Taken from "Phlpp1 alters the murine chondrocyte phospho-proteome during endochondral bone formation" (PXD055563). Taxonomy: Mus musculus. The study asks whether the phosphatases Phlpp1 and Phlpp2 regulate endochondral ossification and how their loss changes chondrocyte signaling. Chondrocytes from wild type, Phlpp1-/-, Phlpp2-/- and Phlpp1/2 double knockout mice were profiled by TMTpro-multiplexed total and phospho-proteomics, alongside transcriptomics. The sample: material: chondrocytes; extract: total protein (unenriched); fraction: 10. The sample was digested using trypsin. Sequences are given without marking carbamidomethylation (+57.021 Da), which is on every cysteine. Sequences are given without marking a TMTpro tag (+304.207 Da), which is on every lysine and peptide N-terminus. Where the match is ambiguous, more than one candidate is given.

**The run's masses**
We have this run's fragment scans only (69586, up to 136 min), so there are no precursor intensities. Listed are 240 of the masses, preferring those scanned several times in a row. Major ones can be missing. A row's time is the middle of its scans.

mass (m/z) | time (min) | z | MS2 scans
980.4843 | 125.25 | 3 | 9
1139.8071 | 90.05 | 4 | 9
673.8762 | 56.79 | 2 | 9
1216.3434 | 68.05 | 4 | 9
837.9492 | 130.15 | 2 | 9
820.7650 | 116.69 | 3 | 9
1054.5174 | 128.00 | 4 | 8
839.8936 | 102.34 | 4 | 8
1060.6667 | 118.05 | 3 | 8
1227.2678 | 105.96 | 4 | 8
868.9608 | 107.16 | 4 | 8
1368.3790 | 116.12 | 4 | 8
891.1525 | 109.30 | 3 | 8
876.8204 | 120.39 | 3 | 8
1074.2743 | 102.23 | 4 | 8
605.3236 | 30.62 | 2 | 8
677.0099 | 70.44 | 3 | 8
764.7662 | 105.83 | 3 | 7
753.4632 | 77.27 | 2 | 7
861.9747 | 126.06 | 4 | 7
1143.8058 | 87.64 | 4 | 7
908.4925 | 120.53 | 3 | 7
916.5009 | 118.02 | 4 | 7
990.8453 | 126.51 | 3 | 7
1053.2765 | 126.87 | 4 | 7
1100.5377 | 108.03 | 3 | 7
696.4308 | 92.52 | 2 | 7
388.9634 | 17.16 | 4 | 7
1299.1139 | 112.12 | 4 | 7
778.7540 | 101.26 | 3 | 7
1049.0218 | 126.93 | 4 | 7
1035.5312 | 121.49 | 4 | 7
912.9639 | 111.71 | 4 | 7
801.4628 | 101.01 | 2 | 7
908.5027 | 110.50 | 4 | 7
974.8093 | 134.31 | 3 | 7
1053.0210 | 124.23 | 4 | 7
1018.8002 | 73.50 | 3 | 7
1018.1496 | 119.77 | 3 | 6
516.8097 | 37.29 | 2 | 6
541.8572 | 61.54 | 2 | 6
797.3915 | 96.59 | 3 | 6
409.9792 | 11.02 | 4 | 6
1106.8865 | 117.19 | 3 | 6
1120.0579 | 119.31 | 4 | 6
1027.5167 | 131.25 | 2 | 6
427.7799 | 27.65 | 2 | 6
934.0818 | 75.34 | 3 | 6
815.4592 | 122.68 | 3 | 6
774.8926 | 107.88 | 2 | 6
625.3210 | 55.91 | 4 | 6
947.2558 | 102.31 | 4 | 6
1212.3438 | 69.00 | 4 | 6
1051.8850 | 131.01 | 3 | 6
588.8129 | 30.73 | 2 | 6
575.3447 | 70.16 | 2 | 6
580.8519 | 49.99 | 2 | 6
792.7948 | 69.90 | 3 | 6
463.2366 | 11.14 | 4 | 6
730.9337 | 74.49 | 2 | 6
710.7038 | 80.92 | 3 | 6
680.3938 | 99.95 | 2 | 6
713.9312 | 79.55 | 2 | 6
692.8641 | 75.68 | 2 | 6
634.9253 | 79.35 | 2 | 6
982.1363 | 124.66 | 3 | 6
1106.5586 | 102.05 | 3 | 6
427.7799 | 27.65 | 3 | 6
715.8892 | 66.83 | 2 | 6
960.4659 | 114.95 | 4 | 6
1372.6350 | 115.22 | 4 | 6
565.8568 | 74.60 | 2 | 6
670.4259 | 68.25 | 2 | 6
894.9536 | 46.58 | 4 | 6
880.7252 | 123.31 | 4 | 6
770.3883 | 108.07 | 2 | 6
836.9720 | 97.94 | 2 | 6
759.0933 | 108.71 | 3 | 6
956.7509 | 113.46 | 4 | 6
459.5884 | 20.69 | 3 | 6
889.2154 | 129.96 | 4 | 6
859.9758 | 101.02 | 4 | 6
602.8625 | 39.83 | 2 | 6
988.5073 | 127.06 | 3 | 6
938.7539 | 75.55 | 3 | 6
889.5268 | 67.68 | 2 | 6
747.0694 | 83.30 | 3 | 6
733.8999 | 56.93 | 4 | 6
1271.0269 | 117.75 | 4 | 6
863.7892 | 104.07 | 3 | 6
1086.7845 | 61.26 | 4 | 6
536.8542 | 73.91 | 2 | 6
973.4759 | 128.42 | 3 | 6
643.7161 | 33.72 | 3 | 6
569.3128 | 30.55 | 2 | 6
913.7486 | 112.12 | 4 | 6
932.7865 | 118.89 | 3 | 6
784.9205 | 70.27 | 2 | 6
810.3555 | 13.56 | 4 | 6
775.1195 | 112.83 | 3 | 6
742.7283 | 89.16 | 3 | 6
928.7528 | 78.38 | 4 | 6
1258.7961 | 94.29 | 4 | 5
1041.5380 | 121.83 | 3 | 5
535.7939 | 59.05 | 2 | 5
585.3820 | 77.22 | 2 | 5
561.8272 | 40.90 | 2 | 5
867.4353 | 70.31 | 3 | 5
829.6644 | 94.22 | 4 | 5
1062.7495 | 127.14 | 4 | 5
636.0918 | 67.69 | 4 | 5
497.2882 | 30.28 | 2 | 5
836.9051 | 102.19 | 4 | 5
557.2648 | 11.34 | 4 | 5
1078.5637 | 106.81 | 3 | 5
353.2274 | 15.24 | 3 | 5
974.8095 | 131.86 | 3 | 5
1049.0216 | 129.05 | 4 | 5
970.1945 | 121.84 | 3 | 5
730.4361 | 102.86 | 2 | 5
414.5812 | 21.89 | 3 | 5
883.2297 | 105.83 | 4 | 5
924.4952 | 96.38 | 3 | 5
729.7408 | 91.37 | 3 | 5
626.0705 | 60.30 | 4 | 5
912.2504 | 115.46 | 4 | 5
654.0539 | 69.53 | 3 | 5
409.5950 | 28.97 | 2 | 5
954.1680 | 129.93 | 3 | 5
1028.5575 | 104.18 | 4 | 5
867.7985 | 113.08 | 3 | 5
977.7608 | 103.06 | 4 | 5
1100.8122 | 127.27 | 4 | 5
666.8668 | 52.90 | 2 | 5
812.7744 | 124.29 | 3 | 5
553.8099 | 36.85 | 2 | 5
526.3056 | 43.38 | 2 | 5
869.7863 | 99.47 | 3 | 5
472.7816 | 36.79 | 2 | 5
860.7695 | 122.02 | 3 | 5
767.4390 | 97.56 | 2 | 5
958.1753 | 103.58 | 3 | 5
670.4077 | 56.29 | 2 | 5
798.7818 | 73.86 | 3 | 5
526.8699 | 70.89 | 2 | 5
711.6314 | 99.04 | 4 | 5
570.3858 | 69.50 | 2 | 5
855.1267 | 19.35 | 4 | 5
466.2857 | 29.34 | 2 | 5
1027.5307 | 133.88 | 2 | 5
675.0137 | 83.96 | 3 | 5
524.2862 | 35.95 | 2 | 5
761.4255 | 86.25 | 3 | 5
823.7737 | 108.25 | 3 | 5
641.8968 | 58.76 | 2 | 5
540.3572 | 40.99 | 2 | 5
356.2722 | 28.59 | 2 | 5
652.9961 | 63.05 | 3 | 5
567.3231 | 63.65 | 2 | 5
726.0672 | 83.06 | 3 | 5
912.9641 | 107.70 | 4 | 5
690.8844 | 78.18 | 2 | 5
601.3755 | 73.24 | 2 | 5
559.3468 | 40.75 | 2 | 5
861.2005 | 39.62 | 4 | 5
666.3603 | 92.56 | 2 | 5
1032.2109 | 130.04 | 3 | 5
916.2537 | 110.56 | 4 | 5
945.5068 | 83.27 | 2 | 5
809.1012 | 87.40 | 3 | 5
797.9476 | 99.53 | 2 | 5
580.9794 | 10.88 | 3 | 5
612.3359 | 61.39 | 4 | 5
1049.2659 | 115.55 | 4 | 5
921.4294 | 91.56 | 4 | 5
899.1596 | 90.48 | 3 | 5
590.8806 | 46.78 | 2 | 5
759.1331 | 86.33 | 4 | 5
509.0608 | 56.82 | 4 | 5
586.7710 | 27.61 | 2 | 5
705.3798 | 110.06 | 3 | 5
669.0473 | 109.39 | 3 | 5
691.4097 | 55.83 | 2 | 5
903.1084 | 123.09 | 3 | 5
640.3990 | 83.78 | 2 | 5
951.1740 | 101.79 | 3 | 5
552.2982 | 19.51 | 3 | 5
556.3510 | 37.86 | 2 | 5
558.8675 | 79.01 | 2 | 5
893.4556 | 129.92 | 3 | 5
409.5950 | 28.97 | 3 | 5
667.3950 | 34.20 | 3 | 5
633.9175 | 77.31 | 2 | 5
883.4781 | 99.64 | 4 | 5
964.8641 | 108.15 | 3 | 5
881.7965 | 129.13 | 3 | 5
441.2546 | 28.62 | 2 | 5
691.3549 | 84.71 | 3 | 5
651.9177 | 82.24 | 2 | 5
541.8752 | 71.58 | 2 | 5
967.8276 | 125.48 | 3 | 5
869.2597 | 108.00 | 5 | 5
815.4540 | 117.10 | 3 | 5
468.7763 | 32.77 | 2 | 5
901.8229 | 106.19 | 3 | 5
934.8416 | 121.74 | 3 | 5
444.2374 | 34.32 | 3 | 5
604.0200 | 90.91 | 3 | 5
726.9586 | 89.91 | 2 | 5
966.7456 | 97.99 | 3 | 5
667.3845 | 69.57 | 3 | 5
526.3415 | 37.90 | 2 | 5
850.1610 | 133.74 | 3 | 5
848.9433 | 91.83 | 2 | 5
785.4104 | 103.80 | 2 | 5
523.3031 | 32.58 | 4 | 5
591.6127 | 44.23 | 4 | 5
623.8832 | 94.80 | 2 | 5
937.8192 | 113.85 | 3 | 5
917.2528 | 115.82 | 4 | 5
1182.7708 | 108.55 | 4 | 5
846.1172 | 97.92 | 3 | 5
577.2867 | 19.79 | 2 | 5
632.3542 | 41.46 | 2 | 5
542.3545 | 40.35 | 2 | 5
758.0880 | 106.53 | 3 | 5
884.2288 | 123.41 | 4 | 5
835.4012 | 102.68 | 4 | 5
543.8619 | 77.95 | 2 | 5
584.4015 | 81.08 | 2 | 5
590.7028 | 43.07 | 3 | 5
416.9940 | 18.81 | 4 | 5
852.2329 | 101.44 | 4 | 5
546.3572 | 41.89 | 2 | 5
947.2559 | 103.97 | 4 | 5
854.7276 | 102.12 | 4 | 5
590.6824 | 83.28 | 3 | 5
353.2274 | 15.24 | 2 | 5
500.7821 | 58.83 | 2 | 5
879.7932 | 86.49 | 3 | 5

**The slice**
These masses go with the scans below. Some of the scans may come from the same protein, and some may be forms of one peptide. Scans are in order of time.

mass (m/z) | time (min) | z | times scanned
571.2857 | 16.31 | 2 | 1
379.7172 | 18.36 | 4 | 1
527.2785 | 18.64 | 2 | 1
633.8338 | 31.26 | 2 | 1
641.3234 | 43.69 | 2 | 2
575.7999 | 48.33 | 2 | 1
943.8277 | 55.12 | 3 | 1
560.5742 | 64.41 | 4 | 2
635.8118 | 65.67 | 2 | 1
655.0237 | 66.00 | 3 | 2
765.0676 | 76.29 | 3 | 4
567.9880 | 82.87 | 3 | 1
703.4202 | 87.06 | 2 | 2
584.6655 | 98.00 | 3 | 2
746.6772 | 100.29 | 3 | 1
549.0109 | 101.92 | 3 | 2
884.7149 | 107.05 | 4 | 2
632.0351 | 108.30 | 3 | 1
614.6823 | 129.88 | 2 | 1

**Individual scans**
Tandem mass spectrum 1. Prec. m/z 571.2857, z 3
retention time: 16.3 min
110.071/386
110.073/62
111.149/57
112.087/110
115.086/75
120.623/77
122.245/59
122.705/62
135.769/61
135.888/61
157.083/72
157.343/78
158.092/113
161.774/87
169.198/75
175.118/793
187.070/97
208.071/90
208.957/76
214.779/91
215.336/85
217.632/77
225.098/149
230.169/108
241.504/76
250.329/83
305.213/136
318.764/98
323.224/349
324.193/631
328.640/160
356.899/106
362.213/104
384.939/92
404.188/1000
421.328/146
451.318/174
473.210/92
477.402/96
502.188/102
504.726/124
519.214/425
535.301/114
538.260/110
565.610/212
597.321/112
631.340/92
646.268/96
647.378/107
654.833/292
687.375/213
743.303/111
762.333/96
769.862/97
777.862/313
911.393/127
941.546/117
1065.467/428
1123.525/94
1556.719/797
Identified fragments: 175.118 (y1), 404.188 (y4), 519.214 (y5), 328.640 (y6 2+), 743.303 (y7), 911.393 (y9), 504.726 (y10 2+), 1065.467 (y11), 647.378 (b3), 324.193 (b3 2+), 597.321 (b9 2+), 654.833 (b10 2+), 158.092 (y1-NH3), 502.188 (y5-NH3), 687.375 (b4-NH3), 565.610 (prec-NH3 3+), 187.070 (int AD), 225.098 (int SH), 110.071 (imm H), 112.087 (imm R-NH3), 305.213 (whole tag)
Proposed sequence: RADGPPASHDGGDR, probability 0.99

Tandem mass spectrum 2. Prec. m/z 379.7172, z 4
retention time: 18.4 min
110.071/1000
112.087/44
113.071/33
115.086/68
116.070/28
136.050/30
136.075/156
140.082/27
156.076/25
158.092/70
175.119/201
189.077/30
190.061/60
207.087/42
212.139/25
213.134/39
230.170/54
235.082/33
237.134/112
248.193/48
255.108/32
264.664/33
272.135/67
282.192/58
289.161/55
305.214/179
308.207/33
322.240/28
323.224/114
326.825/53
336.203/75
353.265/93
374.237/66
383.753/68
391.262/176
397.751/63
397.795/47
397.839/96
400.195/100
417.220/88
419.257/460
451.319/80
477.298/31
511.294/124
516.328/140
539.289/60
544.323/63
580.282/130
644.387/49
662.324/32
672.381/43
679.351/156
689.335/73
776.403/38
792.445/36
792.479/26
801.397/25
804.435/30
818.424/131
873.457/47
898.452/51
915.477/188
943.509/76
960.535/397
Identified fragments: 175.119 (y1), 289.161 (y2), 417.220 (y3), 580.282 (y4), 679.351 (y5), 960.535 (y7), 419.257 (b1), 158.092 (y1-NH3), 272.135 (y2-NH3), 400.195 (y3-NH3), 662.324 (y5-NH3), 943.509 (y7-NH3), 539.289 (b2-NH3), 391.262 (a1), 282.192 (int PR[Dimethyl]), 544.323 (int PR[Dimethyl]VY), 672.381 (int PR[Dimethyl]VYQ), 110.071 (imm H), 112.087 (imm R-NH3), 136.075 (imm Y), 305.214 (whole tag)
Proposed sequence: NHPR[Dimethyl]VYQNR, probability 0.85

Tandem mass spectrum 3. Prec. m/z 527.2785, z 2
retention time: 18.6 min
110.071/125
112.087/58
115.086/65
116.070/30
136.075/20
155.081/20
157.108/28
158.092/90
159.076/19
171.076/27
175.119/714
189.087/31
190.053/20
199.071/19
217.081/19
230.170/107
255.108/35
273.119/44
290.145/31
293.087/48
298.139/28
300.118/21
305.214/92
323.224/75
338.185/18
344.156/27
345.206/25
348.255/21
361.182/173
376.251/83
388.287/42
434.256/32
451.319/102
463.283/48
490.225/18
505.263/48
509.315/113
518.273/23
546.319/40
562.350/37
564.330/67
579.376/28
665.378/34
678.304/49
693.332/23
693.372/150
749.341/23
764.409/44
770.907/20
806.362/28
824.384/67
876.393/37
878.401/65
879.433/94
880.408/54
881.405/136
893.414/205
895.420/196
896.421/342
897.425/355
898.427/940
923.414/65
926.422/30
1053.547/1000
Identified fragments: 175.119 (y1), 290.145 (y2), 361.182 (y3), 490.225 (y4), 678.304 (y6), 376.251 (b1), 463.283 (b2), 564.330 (b3), 693.372 (b4), 764.409 (b5), 879.433 (b6), 157.108 (y1-H2O), 158.092 (y1-NH3), 273.119 (y2-NH3), 344.156 (y3-NH3), 546.319 (b3-H2O), 348.255 (a1), 665.378 (a4), 518.273 (prec-H2O 2+), 1053.547 (prec), 112.087 (imm R-NH3), 305.214 (whole tag)
Proposed sequence: ASTEADR, probability 0.99

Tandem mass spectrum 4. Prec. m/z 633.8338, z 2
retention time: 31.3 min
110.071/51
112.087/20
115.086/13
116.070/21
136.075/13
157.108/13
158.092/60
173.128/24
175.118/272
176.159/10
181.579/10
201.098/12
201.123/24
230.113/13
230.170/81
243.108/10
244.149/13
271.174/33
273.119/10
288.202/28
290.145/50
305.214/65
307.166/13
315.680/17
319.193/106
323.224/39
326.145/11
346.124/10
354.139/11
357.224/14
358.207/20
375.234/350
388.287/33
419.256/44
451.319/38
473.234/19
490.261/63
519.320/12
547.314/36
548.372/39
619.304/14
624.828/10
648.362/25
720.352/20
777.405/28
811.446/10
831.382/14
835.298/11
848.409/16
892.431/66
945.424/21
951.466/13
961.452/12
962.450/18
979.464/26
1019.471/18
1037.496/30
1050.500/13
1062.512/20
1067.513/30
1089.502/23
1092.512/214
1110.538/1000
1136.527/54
Identified fragments: 175.118 (y1), 288.202 (y2), 375.234 (y3), 490.261 (y4), 619.304 (y5), 720.352 (y6), 848.409 (y7), 419.256 (b1), 547.314 (b2), 648.362 (b3), 777.405 (b4), 892.431 (b5), 979.464 (b6), 157.108 (y1-H2O), 158.092 (y1-NH3), 271.174 (y2-NH3), 357.224 (y3-H2O), 358.207 (y3-NH3), 473.234 (y4-NH3), 831.382 (y7-NH3), 961.452 (b6-H2O), 519.320 (a2), 951.466 (a6), 624.828 (prec-H2O 2+), 346.124 (int TED), 112.087 (imm R-NH3), 305.214 (whole tag)
Proposed sequence: NQTEDSLR, probability 0.99

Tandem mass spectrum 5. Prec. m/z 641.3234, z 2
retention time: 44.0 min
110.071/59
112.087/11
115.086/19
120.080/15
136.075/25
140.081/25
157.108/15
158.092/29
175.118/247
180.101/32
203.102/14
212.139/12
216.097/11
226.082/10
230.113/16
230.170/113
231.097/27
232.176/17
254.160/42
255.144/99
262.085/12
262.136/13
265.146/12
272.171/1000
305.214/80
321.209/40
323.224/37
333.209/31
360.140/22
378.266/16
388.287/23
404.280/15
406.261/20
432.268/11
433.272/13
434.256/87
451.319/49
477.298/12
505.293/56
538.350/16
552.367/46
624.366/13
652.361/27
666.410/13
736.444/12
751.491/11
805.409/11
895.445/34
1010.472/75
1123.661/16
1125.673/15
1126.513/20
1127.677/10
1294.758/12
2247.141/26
Identified fragments: 175.118 (y1), 272.171 (y2), 434.256 (b1), 505.293 (b2), 652.361 (b3), 895.445 (b5), 1010.472 (b6), 157.108 (y1-H2O), 158.092 (y1-NH3), 254.160 (y2-H2O), 255.144 (y2-NH3), 406.261 (a1), 477.298 (a2), 624.366 (a3), 112.087 (imm R-NH3), 120.080 (imm F), 305.214 (whole tag)
Proposed sequence: EAFQDDPR, probability 0.99

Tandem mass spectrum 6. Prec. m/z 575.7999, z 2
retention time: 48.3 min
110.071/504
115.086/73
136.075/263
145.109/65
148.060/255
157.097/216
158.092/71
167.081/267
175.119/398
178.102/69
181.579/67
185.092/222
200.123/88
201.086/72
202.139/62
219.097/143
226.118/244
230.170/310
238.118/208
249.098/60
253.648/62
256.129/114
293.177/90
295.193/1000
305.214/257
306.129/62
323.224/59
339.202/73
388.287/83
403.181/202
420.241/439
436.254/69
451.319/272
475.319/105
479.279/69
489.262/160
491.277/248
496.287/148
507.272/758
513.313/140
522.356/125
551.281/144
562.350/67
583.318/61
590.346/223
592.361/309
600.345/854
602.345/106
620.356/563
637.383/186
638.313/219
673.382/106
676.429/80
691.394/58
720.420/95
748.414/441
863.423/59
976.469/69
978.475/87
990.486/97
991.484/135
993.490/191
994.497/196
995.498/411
Identified fragments: 148.060 (y1), 219.097 (y2), 306.129 (y3), 403.181 (y4), 420.241 (b1), 507.272 (b2), 620.356 (b3), 748.414 (b4), 201.086 (y2-H2O), 489.262 (b2-H2O), 602.345 (b3-H2O), 479.279 (a2), 592.361 (a3), 720.420 (a4), 238.118 (int PSA-H2O), 256.129 (int PSA), 339.202 (int LQP), 305.214 (whole tag)
Proposed sequence: DSLQPSAE, probability 0.99

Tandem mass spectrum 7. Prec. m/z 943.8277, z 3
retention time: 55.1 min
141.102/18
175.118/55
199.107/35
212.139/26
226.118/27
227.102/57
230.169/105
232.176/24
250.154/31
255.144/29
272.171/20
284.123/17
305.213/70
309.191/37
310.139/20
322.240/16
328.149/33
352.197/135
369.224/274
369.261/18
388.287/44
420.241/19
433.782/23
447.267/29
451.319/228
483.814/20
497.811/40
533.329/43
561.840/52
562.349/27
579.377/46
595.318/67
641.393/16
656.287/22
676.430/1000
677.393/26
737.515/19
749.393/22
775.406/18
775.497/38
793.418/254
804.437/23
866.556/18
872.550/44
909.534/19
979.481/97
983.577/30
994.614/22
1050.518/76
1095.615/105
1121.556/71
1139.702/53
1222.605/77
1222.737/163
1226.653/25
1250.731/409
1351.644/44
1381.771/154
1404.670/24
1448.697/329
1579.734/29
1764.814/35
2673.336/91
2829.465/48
Identified fragments: 175.118 (y1), 272.171 (y2), 369.224 (y3), 595.318 (y5), 793.418 (y7), 979.481 (y9), 1050.518 (y10), 1121.556 (y11), 1222.605 (y12), 1351.644 (y13), 1448.697 (y14), 1579.734 (y15), 1764.814 (y17), 737.515 (b1), 369.261 (b1 2+), 866.556 (b2), 433.782 (b2 2+), 994.614 (b3), 497.811 (b3 2+), 533.329 (b4 2+), 561.840 (b5 2+), 1250.731 (b6), 1381.771 (b7), 804.437 (b9 2+), 255.144 (y2-NH3), 352.197 (y3-NH3), 775.406 (y7-H2O), 1222.737 (a6), 2829.465 (prec), 199.107 (int PT), 227.102 (int PE), 284.123 (int GEP), 310.139 (int PET-H2O), 328.149 (int PET), 305.213 (whole tag)
Proposed sequence: KEQAGQMPETAAGEPTPEPPR, probability 0.99

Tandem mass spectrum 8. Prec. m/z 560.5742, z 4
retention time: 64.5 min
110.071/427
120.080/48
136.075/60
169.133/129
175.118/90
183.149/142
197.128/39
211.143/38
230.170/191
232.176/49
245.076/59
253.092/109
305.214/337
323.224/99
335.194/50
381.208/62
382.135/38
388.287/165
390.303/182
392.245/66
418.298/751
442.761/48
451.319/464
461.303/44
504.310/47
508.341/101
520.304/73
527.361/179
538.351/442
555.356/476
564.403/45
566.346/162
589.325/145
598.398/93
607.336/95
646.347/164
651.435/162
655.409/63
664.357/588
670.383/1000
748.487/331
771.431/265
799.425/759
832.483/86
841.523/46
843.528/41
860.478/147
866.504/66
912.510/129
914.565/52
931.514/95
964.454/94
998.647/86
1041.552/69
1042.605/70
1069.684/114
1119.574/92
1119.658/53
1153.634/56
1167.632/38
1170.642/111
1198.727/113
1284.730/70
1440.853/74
Identified fragments: 451.319 (y1), 566.346 (y2), 998.647 (y3), 1069.684 (y4), 1198.727 (y5), 1440.853 (y7), 418.298 (b1), 555.356 (b2), 670.383 (b3), 799.425 (b4), 912.510 (b5), 1041.552 (b6), 390.303 (a1), 527.361 (a2), 771.431 (a4), 245.076 (int DE), 253.092 (int HD), 382.135 (int HDE), 110.071 (imm H), 305.214 (whole tag)
Proposed sequence: LHDELEEAKDK, probability 0.99

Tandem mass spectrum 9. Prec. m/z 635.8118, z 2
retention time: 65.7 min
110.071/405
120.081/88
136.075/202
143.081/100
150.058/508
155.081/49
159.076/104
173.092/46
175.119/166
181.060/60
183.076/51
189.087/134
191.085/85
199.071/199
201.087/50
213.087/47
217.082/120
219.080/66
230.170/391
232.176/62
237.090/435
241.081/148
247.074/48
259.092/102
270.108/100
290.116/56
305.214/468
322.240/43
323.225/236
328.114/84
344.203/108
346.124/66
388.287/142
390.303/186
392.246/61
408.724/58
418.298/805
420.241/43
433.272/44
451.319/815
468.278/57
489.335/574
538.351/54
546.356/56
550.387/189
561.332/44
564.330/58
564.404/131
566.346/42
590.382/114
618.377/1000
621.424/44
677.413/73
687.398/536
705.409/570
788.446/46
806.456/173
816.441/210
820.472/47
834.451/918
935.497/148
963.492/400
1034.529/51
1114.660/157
Identified fragments: 150.058 (y1), 237.090 (y2), 418.298 (b1), 489.335 (b2), 618.377 (b3), 705.409 (b4), 834.451 (b5), 963.492 (b6), 1034.529 (b7), 219.080 (y2-H2O), 290.116 (y3-H2O), 687.398 (b4-H2O), 816.441 (b5-H2O), 390.303 (a1), 590.382 (a3), 677.413 (a4), 806.456 (a5), 935.497 (a6), 159.076 (int AS), 173.092 (int AE-CO), 183.076 (int AE-H2O), 189.087 (int ES-CO), 199.071 (int ES-H2O), 201.087 (int AE), 217.082 (int ES), 241.081 (int EE-H2O), 259.092 (int EE), 328.114 (int ESE-H2O), 346.124 (int ESE), 305.214 (whole tag)
Proposed sequence: LAESEEASM, probability 0.99

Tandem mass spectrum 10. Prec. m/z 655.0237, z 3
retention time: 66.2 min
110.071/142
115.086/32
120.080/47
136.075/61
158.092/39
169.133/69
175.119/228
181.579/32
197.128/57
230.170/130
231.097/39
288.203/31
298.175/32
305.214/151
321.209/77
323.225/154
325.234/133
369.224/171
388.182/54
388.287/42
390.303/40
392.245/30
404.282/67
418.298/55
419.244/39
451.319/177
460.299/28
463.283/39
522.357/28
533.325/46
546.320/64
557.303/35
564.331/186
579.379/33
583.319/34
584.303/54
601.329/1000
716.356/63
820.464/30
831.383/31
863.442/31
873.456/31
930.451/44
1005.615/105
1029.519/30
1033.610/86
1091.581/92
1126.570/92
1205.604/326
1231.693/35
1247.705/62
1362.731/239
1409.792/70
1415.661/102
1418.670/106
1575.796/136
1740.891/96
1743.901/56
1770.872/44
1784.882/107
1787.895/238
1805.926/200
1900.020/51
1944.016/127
Identified fragments: 175.119 (y1), 601.329 (y5), 716.356 (y6), 831.383 (y7), 930.451 (y8), 1029.519 (y9), 1126.570 (y10), 419.244 (b5 2+), 1033.610 (b7), 1247.705 (b9), 1362.731 (b10), 158.092 (y1-NH3), 388.182 (y3-NH3), 583.319 (y5-H2O), 584.303 (y5-NH3), 820.464 (b5-NH3), 1005.615 (a7), 298.175 (int TPV), 120.080 (imm F), 305.214 (whole tag)
Proposed sequence: GR[Methyl]GFTPVVDDPVTER, probability 0.85

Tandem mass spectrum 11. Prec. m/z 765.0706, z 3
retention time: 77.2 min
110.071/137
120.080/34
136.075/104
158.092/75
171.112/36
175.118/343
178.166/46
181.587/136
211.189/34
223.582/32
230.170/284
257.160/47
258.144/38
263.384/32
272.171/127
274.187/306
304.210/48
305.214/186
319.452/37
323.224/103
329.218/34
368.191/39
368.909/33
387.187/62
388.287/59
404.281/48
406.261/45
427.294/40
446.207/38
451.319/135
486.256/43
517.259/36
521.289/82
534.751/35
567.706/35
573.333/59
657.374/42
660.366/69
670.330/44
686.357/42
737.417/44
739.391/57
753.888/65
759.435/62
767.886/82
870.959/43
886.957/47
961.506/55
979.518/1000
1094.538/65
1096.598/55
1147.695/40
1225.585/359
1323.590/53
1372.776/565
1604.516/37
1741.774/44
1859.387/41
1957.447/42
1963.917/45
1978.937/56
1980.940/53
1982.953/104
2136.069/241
Identified fragments: 175.118 (y1), 274.187 (y2), 573.333 (y5), 660.366 (y6), 759.435 (y7), 979.518 (y9), 1094.538 (y10), 1225.585 (y11), 886.957 (y13 2+), 406.261 (b1), 521.289 (b2), 686.357 (b7 2+), 767.886 (b8 2+), 158.092 (y1-NH3), 257.160 (y2-NH3), 961.506 (y9-H2O), 1323.590 (y12-NH3), 171.112 (int GL), 258.144 (int SGL), 387.187 (int SGLE), 136.075 (imm Y), 305.214 (whole tag)
Proposed sequence: TDKDMDGYVSGLEVR, probability 0.99

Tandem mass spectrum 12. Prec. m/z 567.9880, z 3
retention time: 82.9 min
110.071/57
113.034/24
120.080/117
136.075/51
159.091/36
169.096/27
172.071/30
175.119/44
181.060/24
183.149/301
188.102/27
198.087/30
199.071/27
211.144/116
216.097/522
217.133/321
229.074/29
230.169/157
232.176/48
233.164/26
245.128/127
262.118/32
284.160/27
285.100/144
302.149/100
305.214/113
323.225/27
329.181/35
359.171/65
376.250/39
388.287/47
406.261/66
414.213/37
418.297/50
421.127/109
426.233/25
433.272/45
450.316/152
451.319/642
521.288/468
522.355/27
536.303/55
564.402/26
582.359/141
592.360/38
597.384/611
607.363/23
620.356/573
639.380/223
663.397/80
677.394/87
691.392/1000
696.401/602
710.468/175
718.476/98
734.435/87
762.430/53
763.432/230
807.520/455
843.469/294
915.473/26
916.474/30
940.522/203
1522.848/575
Identified fragments: 451.319 (y1), 582.359 (y2), 639.380 (y3), 696.401 (y4), 843.469 (y5), 940.522 (y6), 406.261 (b1), 521.288 (b2), 620.356 (b3), 691.392 (b4), 762.430 (b5), 592.360 (a3), 663.397 (a4), 734.435 (a5), 169.096 (int AP), 217.133 (int PF-CO), 245.128 (int PF), 262.118 (int FGG), 302.149 (int PFG), 359.171 (int PFGG), 120.080 (imm F), 305.214 (whole tag)
Proposed sequence: TDVAAPFGGMK, probability 0.99

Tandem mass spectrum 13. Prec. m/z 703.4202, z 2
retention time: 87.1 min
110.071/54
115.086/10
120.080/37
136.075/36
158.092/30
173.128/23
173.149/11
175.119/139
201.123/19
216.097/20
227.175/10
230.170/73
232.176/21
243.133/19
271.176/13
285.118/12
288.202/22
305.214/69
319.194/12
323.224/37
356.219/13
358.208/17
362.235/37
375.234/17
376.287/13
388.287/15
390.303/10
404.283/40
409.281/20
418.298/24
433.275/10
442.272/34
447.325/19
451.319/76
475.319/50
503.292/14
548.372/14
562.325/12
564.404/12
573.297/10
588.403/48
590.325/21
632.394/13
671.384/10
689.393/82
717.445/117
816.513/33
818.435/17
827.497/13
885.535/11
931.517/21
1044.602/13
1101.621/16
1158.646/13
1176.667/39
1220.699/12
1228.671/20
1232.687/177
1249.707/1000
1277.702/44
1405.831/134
Identified fragments: 175.119 (y1), 288.202 (y2), 375.234 (y3), 503.292 (y4), 590.325 (y5), 689.393 (y6), 818.435 (y7), 931.517 (y8), 1044.602 (y9), 362.235 (b1), 475.319 (b2), 588.403 (b3), 717.445 (b4), 816.513 (b5), 158.092 (y1-NH3), 271.176 (y2-NH3), 358.208 (y3-NH3), 573.297 (y5-NH3), 671.384 (y6-H2O), 885.535 (b6-H2O), 447.325 (a2), 1405.831 (prec), 356.219 (int LLE), 305.214 (whole tag)
Proposed sequence: GLLEVSQSLR, probability 0.99

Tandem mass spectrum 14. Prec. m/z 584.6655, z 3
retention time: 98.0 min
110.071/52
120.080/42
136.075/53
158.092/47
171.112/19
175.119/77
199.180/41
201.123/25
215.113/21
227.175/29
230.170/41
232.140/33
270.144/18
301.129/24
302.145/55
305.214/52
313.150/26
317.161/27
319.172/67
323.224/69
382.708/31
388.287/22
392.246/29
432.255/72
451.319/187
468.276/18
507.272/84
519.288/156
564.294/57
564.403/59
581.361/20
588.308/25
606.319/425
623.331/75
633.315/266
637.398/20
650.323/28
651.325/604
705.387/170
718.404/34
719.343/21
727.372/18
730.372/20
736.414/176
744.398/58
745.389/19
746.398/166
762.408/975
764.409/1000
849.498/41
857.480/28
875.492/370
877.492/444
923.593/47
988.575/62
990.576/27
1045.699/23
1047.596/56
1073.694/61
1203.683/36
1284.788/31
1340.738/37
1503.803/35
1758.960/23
Identified fragments: 175.119 (y1), 232.140 (y2), 319.172 (y3), 432.255 (y4), 519.288 (y5), 606.319 (y6), 705.387 (y7), 762.408 (y8), 875.492 (y9), 988.575 (y10), 392.246 (b1), 507.272 (b2), 564.294 (b3), 651.325 (b4), 764.409 (b5), 877.492 (b6), 990.576 (b7), 1047.596 (b8), 158.092 (y1-NH3), 215.113 (y2-NH3), 302.145 (y3-NH3), 588.308 (y6-H2O), 744.398 (y8-H2O), 745.389 (y8-NH3), 857.480 (y9-H2O), 633.315 (b4-H2O), 746.398 (b5-H2O), 623.331 (a4), 736.414 (a5), 849.498 (a6), 171.112 (int LG), 199.180 (int LL-CO), 201.123 (int SL), 227.175 (int LL), 305.214 (whole tag)
Proposed sequence: SDGSLLLGVSSLSGR, probability 0.99

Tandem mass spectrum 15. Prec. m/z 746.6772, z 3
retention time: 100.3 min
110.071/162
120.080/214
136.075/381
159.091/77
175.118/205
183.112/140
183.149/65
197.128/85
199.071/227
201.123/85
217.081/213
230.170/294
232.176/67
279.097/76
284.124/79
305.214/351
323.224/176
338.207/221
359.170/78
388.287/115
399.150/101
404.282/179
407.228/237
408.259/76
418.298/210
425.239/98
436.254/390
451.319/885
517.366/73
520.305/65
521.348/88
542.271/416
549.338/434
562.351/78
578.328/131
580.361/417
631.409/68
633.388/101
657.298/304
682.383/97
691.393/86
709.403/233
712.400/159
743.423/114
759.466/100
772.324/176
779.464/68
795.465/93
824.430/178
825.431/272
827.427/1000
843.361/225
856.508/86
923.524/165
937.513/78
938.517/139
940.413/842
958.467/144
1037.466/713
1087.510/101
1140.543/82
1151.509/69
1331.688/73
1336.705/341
Identified fragments: 175.118 (y1), 542.271 (y4), 657.298 (y5), 772.324 (y6), 843.361 (y7), 940.413 (y8), 1037.466 (y9), 1151.509 (y10), 436.254 (b1), 549.338 (b2), 712.400 (b3), 827.427 (b4), 958.467 (b5), 1087.510 (b6), 408.259 (a1), 521.348 (a2), 279.097 (int YD), 284.124 (int PAD), 399.150 (int PADD), 120.080 (imm F), 136.075 (imm Y), 305.214 (whole tag)
Proposed sequence: MLYDMENPPADDYFGR, probability 0.99

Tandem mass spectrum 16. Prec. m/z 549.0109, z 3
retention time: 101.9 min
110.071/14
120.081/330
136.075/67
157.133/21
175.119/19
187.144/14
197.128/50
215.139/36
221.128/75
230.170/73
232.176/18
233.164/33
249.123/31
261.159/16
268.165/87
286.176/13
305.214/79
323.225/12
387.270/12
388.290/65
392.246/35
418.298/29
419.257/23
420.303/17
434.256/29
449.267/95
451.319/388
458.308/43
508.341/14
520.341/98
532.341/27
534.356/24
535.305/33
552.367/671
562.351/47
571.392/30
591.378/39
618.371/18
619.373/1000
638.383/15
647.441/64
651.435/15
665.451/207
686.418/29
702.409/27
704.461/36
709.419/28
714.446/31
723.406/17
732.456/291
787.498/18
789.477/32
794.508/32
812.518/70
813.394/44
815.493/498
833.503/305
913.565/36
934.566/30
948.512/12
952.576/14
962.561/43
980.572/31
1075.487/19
Identified fragments: 451.319 (y1), 552.367 (y2), 665.451 (y3), 812.518 (y4), 913.565 (y5), 392.246 (b1), 449.267 (b2), 619.373 (b4), 732.456 (b5), 833.503 (b6), 980.572 (b7), 534.356 (y2-H2O), 647.441 (y3-H2O), 794.508 (y4-H2O), 714.446 (b5-H2O), 815.493 (b6-H2O), 962.561 (b7-H2O), 520.341 (a3), 591.378 (a4), 704.461 (a5), 952.576 (a7), 187.144 (int IT-CO), 197.128 (int IT-H2O), 215.139 (int IT), 221.128 (int TF-CO), 233.164 (int FL-CO), 249.123 (int TF), 261.159 (int FL), 268.165 (int AIT-H2O), 286.176 (int AIT), 120.081 (imm F), 305.214 (whole tag)
Proposed sequence: SGVAITFLTK, probability 0.99

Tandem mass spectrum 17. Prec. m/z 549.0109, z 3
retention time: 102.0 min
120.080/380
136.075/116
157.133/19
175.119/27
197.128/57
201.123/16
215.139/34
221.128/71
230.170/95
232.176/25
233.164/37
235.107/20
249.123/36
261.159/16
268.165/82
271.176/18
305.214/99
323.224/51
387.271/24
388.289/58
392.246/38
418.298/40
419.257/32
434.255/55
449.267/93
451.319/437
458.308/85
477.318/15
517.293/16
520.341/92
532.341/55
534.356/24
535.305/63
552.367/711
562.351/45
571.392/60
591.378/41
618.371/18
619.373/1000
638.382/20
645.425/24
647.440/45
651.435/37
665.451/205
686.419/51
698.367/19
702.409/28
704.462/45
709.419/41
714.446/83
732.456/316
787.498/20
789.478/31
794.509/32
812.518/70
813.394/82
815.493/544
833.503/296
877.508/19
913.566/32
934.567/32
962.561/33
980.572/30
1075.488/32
Same precursor as scan 16 and at about the same time. The peaks in common include that scan's b5, b6, b7, y1, y2, y3, y4 and y5.
Identified fragments: 451.319 (y1), 552.367 (y2), 665.451 (y3), 812.518 (y4), 913.566 (y5), 392.246 (b1), 449.267 (b2), 619.373 (b4), 732.456 (b5), 833.503 (b6), 980.572 (b7), 534.356 (y2-H2O), 647.440 (y3-H2O), 794.509 (y4-H2O), 714.446 (b5-H2O), 815.493 (b6-H2O), 962.561 (b7-H2O), 520.341 (a3), 591.378 (a4), 704.462 (a5), 197.128 (int IT-H2O), 215.139 (int IT), 221.128 (int TF-CO), 233.164 (int FL-CO), 249.123 (int TF), 261.159 (int FL), 120.080 (imm F), 305.214 (whole tag)
Proposed sequence: SGVAITFLTK, probability 0.99

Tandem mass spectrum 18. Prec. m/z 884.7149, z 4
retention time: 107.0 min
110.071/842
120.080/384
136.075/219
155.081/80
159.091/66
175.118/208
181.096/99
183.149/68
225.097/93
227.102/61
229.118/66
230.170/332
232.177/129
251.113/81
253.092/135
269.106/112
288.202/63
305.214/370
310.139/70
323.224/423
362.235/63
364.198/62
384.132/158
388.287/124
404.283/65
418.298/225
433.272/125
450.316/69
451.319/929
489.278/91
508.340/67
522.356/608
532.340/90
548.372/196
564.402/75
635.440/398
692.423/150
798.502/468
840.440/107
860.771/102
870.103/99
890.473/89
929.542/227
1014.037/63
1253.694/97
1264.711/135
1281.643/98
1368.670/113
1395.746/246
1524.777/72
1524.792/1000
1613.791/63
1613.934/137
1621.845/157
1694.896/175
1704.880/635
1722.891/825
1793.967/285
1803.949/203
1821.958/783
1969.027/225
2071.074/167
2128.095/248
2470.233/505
Identified fragments: 451.319 (y1), 522.356 (y2), 635.440 (y3), 798.502 (y4), 929.542 (y5), 433.272 (b1), 532.340 (b2), 1264.711 (b8), 1395.746 (b9), 1524.792 (b10), 1621.845 (b11), 1722.891 (b12), 1821.958 (b13), 1969.027 (b14), 2470.233 (b19), 1704.880 (b12-H2O), 1803.949 (b13-H2O), 1694.896 (a12), 1793.967 (a13), 155.081 (int PG), 225.097 (int DH-CO), 227.102 (int EP), 229.118 (int VE), 253.092 (int DH), 269.106 (int HM), 384.132 (int DHM), 110.071 (imm H), 120.080 (imm F), 136.075 (imm Y), 305.214 (whole tag)
Proposed sequence: QVQRPGFFMEPTVFTGVEDHMYLAK, probability 0.99

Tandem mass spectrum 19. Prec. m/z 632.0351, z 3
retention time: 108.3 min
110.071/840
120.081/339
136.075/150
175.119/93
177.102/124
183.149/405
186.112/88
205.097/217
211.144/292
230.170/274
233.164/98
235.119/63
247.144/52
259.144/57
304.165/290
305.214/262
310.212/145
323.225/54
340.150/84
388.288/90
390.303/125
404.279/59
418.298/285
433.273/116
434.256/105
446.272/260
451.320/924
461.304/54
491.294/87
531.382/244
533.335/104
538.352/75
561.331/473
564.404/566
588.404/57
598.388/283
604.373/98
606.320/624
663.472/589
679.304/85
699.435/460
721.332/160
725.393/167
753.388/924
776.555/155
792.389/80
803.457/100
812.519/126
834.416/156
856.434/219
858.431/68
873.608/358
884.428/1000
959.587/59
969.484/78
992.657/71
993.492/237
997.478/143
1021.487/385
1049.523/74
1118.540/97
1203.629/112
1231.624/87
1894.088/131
Identified fragments: 451.320 (y1), 564.404 (y2), 663.472 (y3), 776.555 (y4), 873.608 (y5), 491.294 (b1), 606.320 (b2), 753.388 (b3), 884.428 (b4), 1021.487 (b5), 1118.540 (b6), 1231.624 (b7), 725.393 (a3), 856.434 (a4), 993.492 (a5), 1203.629 (a7), 1894.088 (prec), 183.149 (int PI-CO), 211.144 (int PI), 235.119 (int HP), 310.212 (int PIV), 110.071 (imm H), 120.081 (imm F), 305.214 (whole tag)
Proposed sequence: WDFMHPIVLK, probability 0.99

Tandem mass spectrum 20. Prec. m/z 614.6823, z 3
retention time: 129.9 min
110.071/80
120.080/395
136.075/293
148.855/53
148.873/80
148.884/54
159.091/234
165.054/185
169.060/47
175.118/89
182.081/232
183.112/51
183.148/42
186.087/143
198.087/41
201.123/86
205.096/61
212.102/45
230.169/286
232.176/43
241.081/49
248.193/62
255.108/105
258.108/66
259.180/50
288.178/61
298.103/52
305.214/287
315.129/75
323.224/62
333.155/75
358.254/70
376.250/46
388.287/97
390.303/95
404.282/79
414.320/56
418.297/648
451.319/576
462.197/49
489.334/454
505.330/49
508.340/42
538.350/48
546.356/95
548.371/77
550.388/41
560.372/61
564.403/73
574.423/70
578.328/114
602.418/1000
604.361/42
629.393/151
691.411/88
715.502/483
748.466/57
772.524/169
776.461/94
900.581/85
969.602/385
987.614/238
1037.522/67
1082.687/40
Identified fragments: 182.081 (y1), 418.297 (b1), 489.334 (b2), 602.418 (b3), 715.502 (b4), 772.524 (b5), 900.581 (b6), 987.614 (b7), 969.602 (b7-H2O), 1082.687 (b8-H2O), 390.303 (a1), 574.423 (a3), 183.112 (int SL-H2O), 186.087 (int GQ), 201.123 (int SL), 205.096 (int FG), 258.108 (int QE), 315.129 (int GQE), 333.155 (int FGQ), 462.197 (int FGQE), 120.080 (imm F), 136.075 (imm Y), 305.214 (whole tag)
Proposed sequence: LALIGQSLFGQEVY, probability 0.99

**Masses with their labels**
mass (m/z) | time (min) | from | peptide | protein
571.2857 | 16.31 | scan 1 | RADGPPASHDGGDR | Tbc1d10b
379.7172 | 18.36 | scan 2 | NHPR[Dimethyl]VYQNR | Thrap3
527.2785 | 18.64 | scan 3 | ASTEADR | Eif4g3
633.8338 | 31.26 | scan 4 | NQTEDSLR | Slmap
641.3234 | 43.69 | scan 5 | EAFQDDPR | Cul5
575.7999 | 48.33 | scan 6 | DSLQPSAE | Thrap3
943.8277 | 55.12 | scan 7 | KEQAGQMPETAAGEPTPEPPR | Eif4g3
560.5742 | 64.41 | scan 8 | LHDELEEAKDK | Eif4g3
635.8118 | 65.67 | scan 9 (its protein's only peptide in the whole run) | LAESEEASM | Psmd10 (rests on one peptide)
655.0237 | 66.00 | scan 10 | GR[Methyl]GFTPVVDDPVTER | Nebl
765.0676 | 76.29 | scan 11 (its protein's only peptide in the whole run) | TDKDMDGYVSGLEVR | Eps15 (rests on one peptide)
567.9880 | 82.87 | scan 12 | TDVAAPFGGMK | Aldh1l2
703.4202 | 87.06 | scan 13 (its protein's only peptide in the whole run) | GLLEVSQSLR | Tax1bp1 (rests on one peptide)
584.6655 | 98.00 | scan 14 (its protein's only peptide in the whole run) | SDGSLLLGVSSLSGR | Wdr77 (rests on one peptide)
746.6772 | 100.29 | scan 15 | MLYDMENPPADDYFGR | Lpp
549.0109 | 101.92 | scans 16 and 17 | SGVAITFLTK | Ddx23
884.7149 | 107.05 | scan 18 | QVQRPGFFMEPTVFTGVEDHMYLAK | Aldh1l2
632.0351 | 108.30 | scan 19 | WDFMHPIVLK | Cul5
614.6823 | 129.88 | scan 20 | LALIGQSLFGQEVY | Aldh1l2

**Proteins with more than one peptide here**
- Scans 2 and 6: 2 peptides of Thyroid hormone receptor-associated protein 3 (Thrap3, Q569Z6). These scans cover residues 63-71 and 944-951 of its 951 residues.
- Scans 3, 7 and 8: 3 peptides of Eukaryotic translation initiation factor 4 gamma 3 (Eif4g3, Q80XI3). These scans cover residues 244-264, 869-879 and 1183-1189 of its 1579 residues.
- Scans 5 and 19: 2 peptides of Cullin-5 (Cul5, Q9D5V5). These scans cover residues 19-28 and 357-364 of its 780 residues.
- Scans 12, 18 and 20: 3 peptides of Mitochondrial 10-formyltetrahydrofolate dehydrogenase (Aldh1l2, Q8K009). These scans cover residues 25-38, 799-823 and 887-897 of its 923 residues.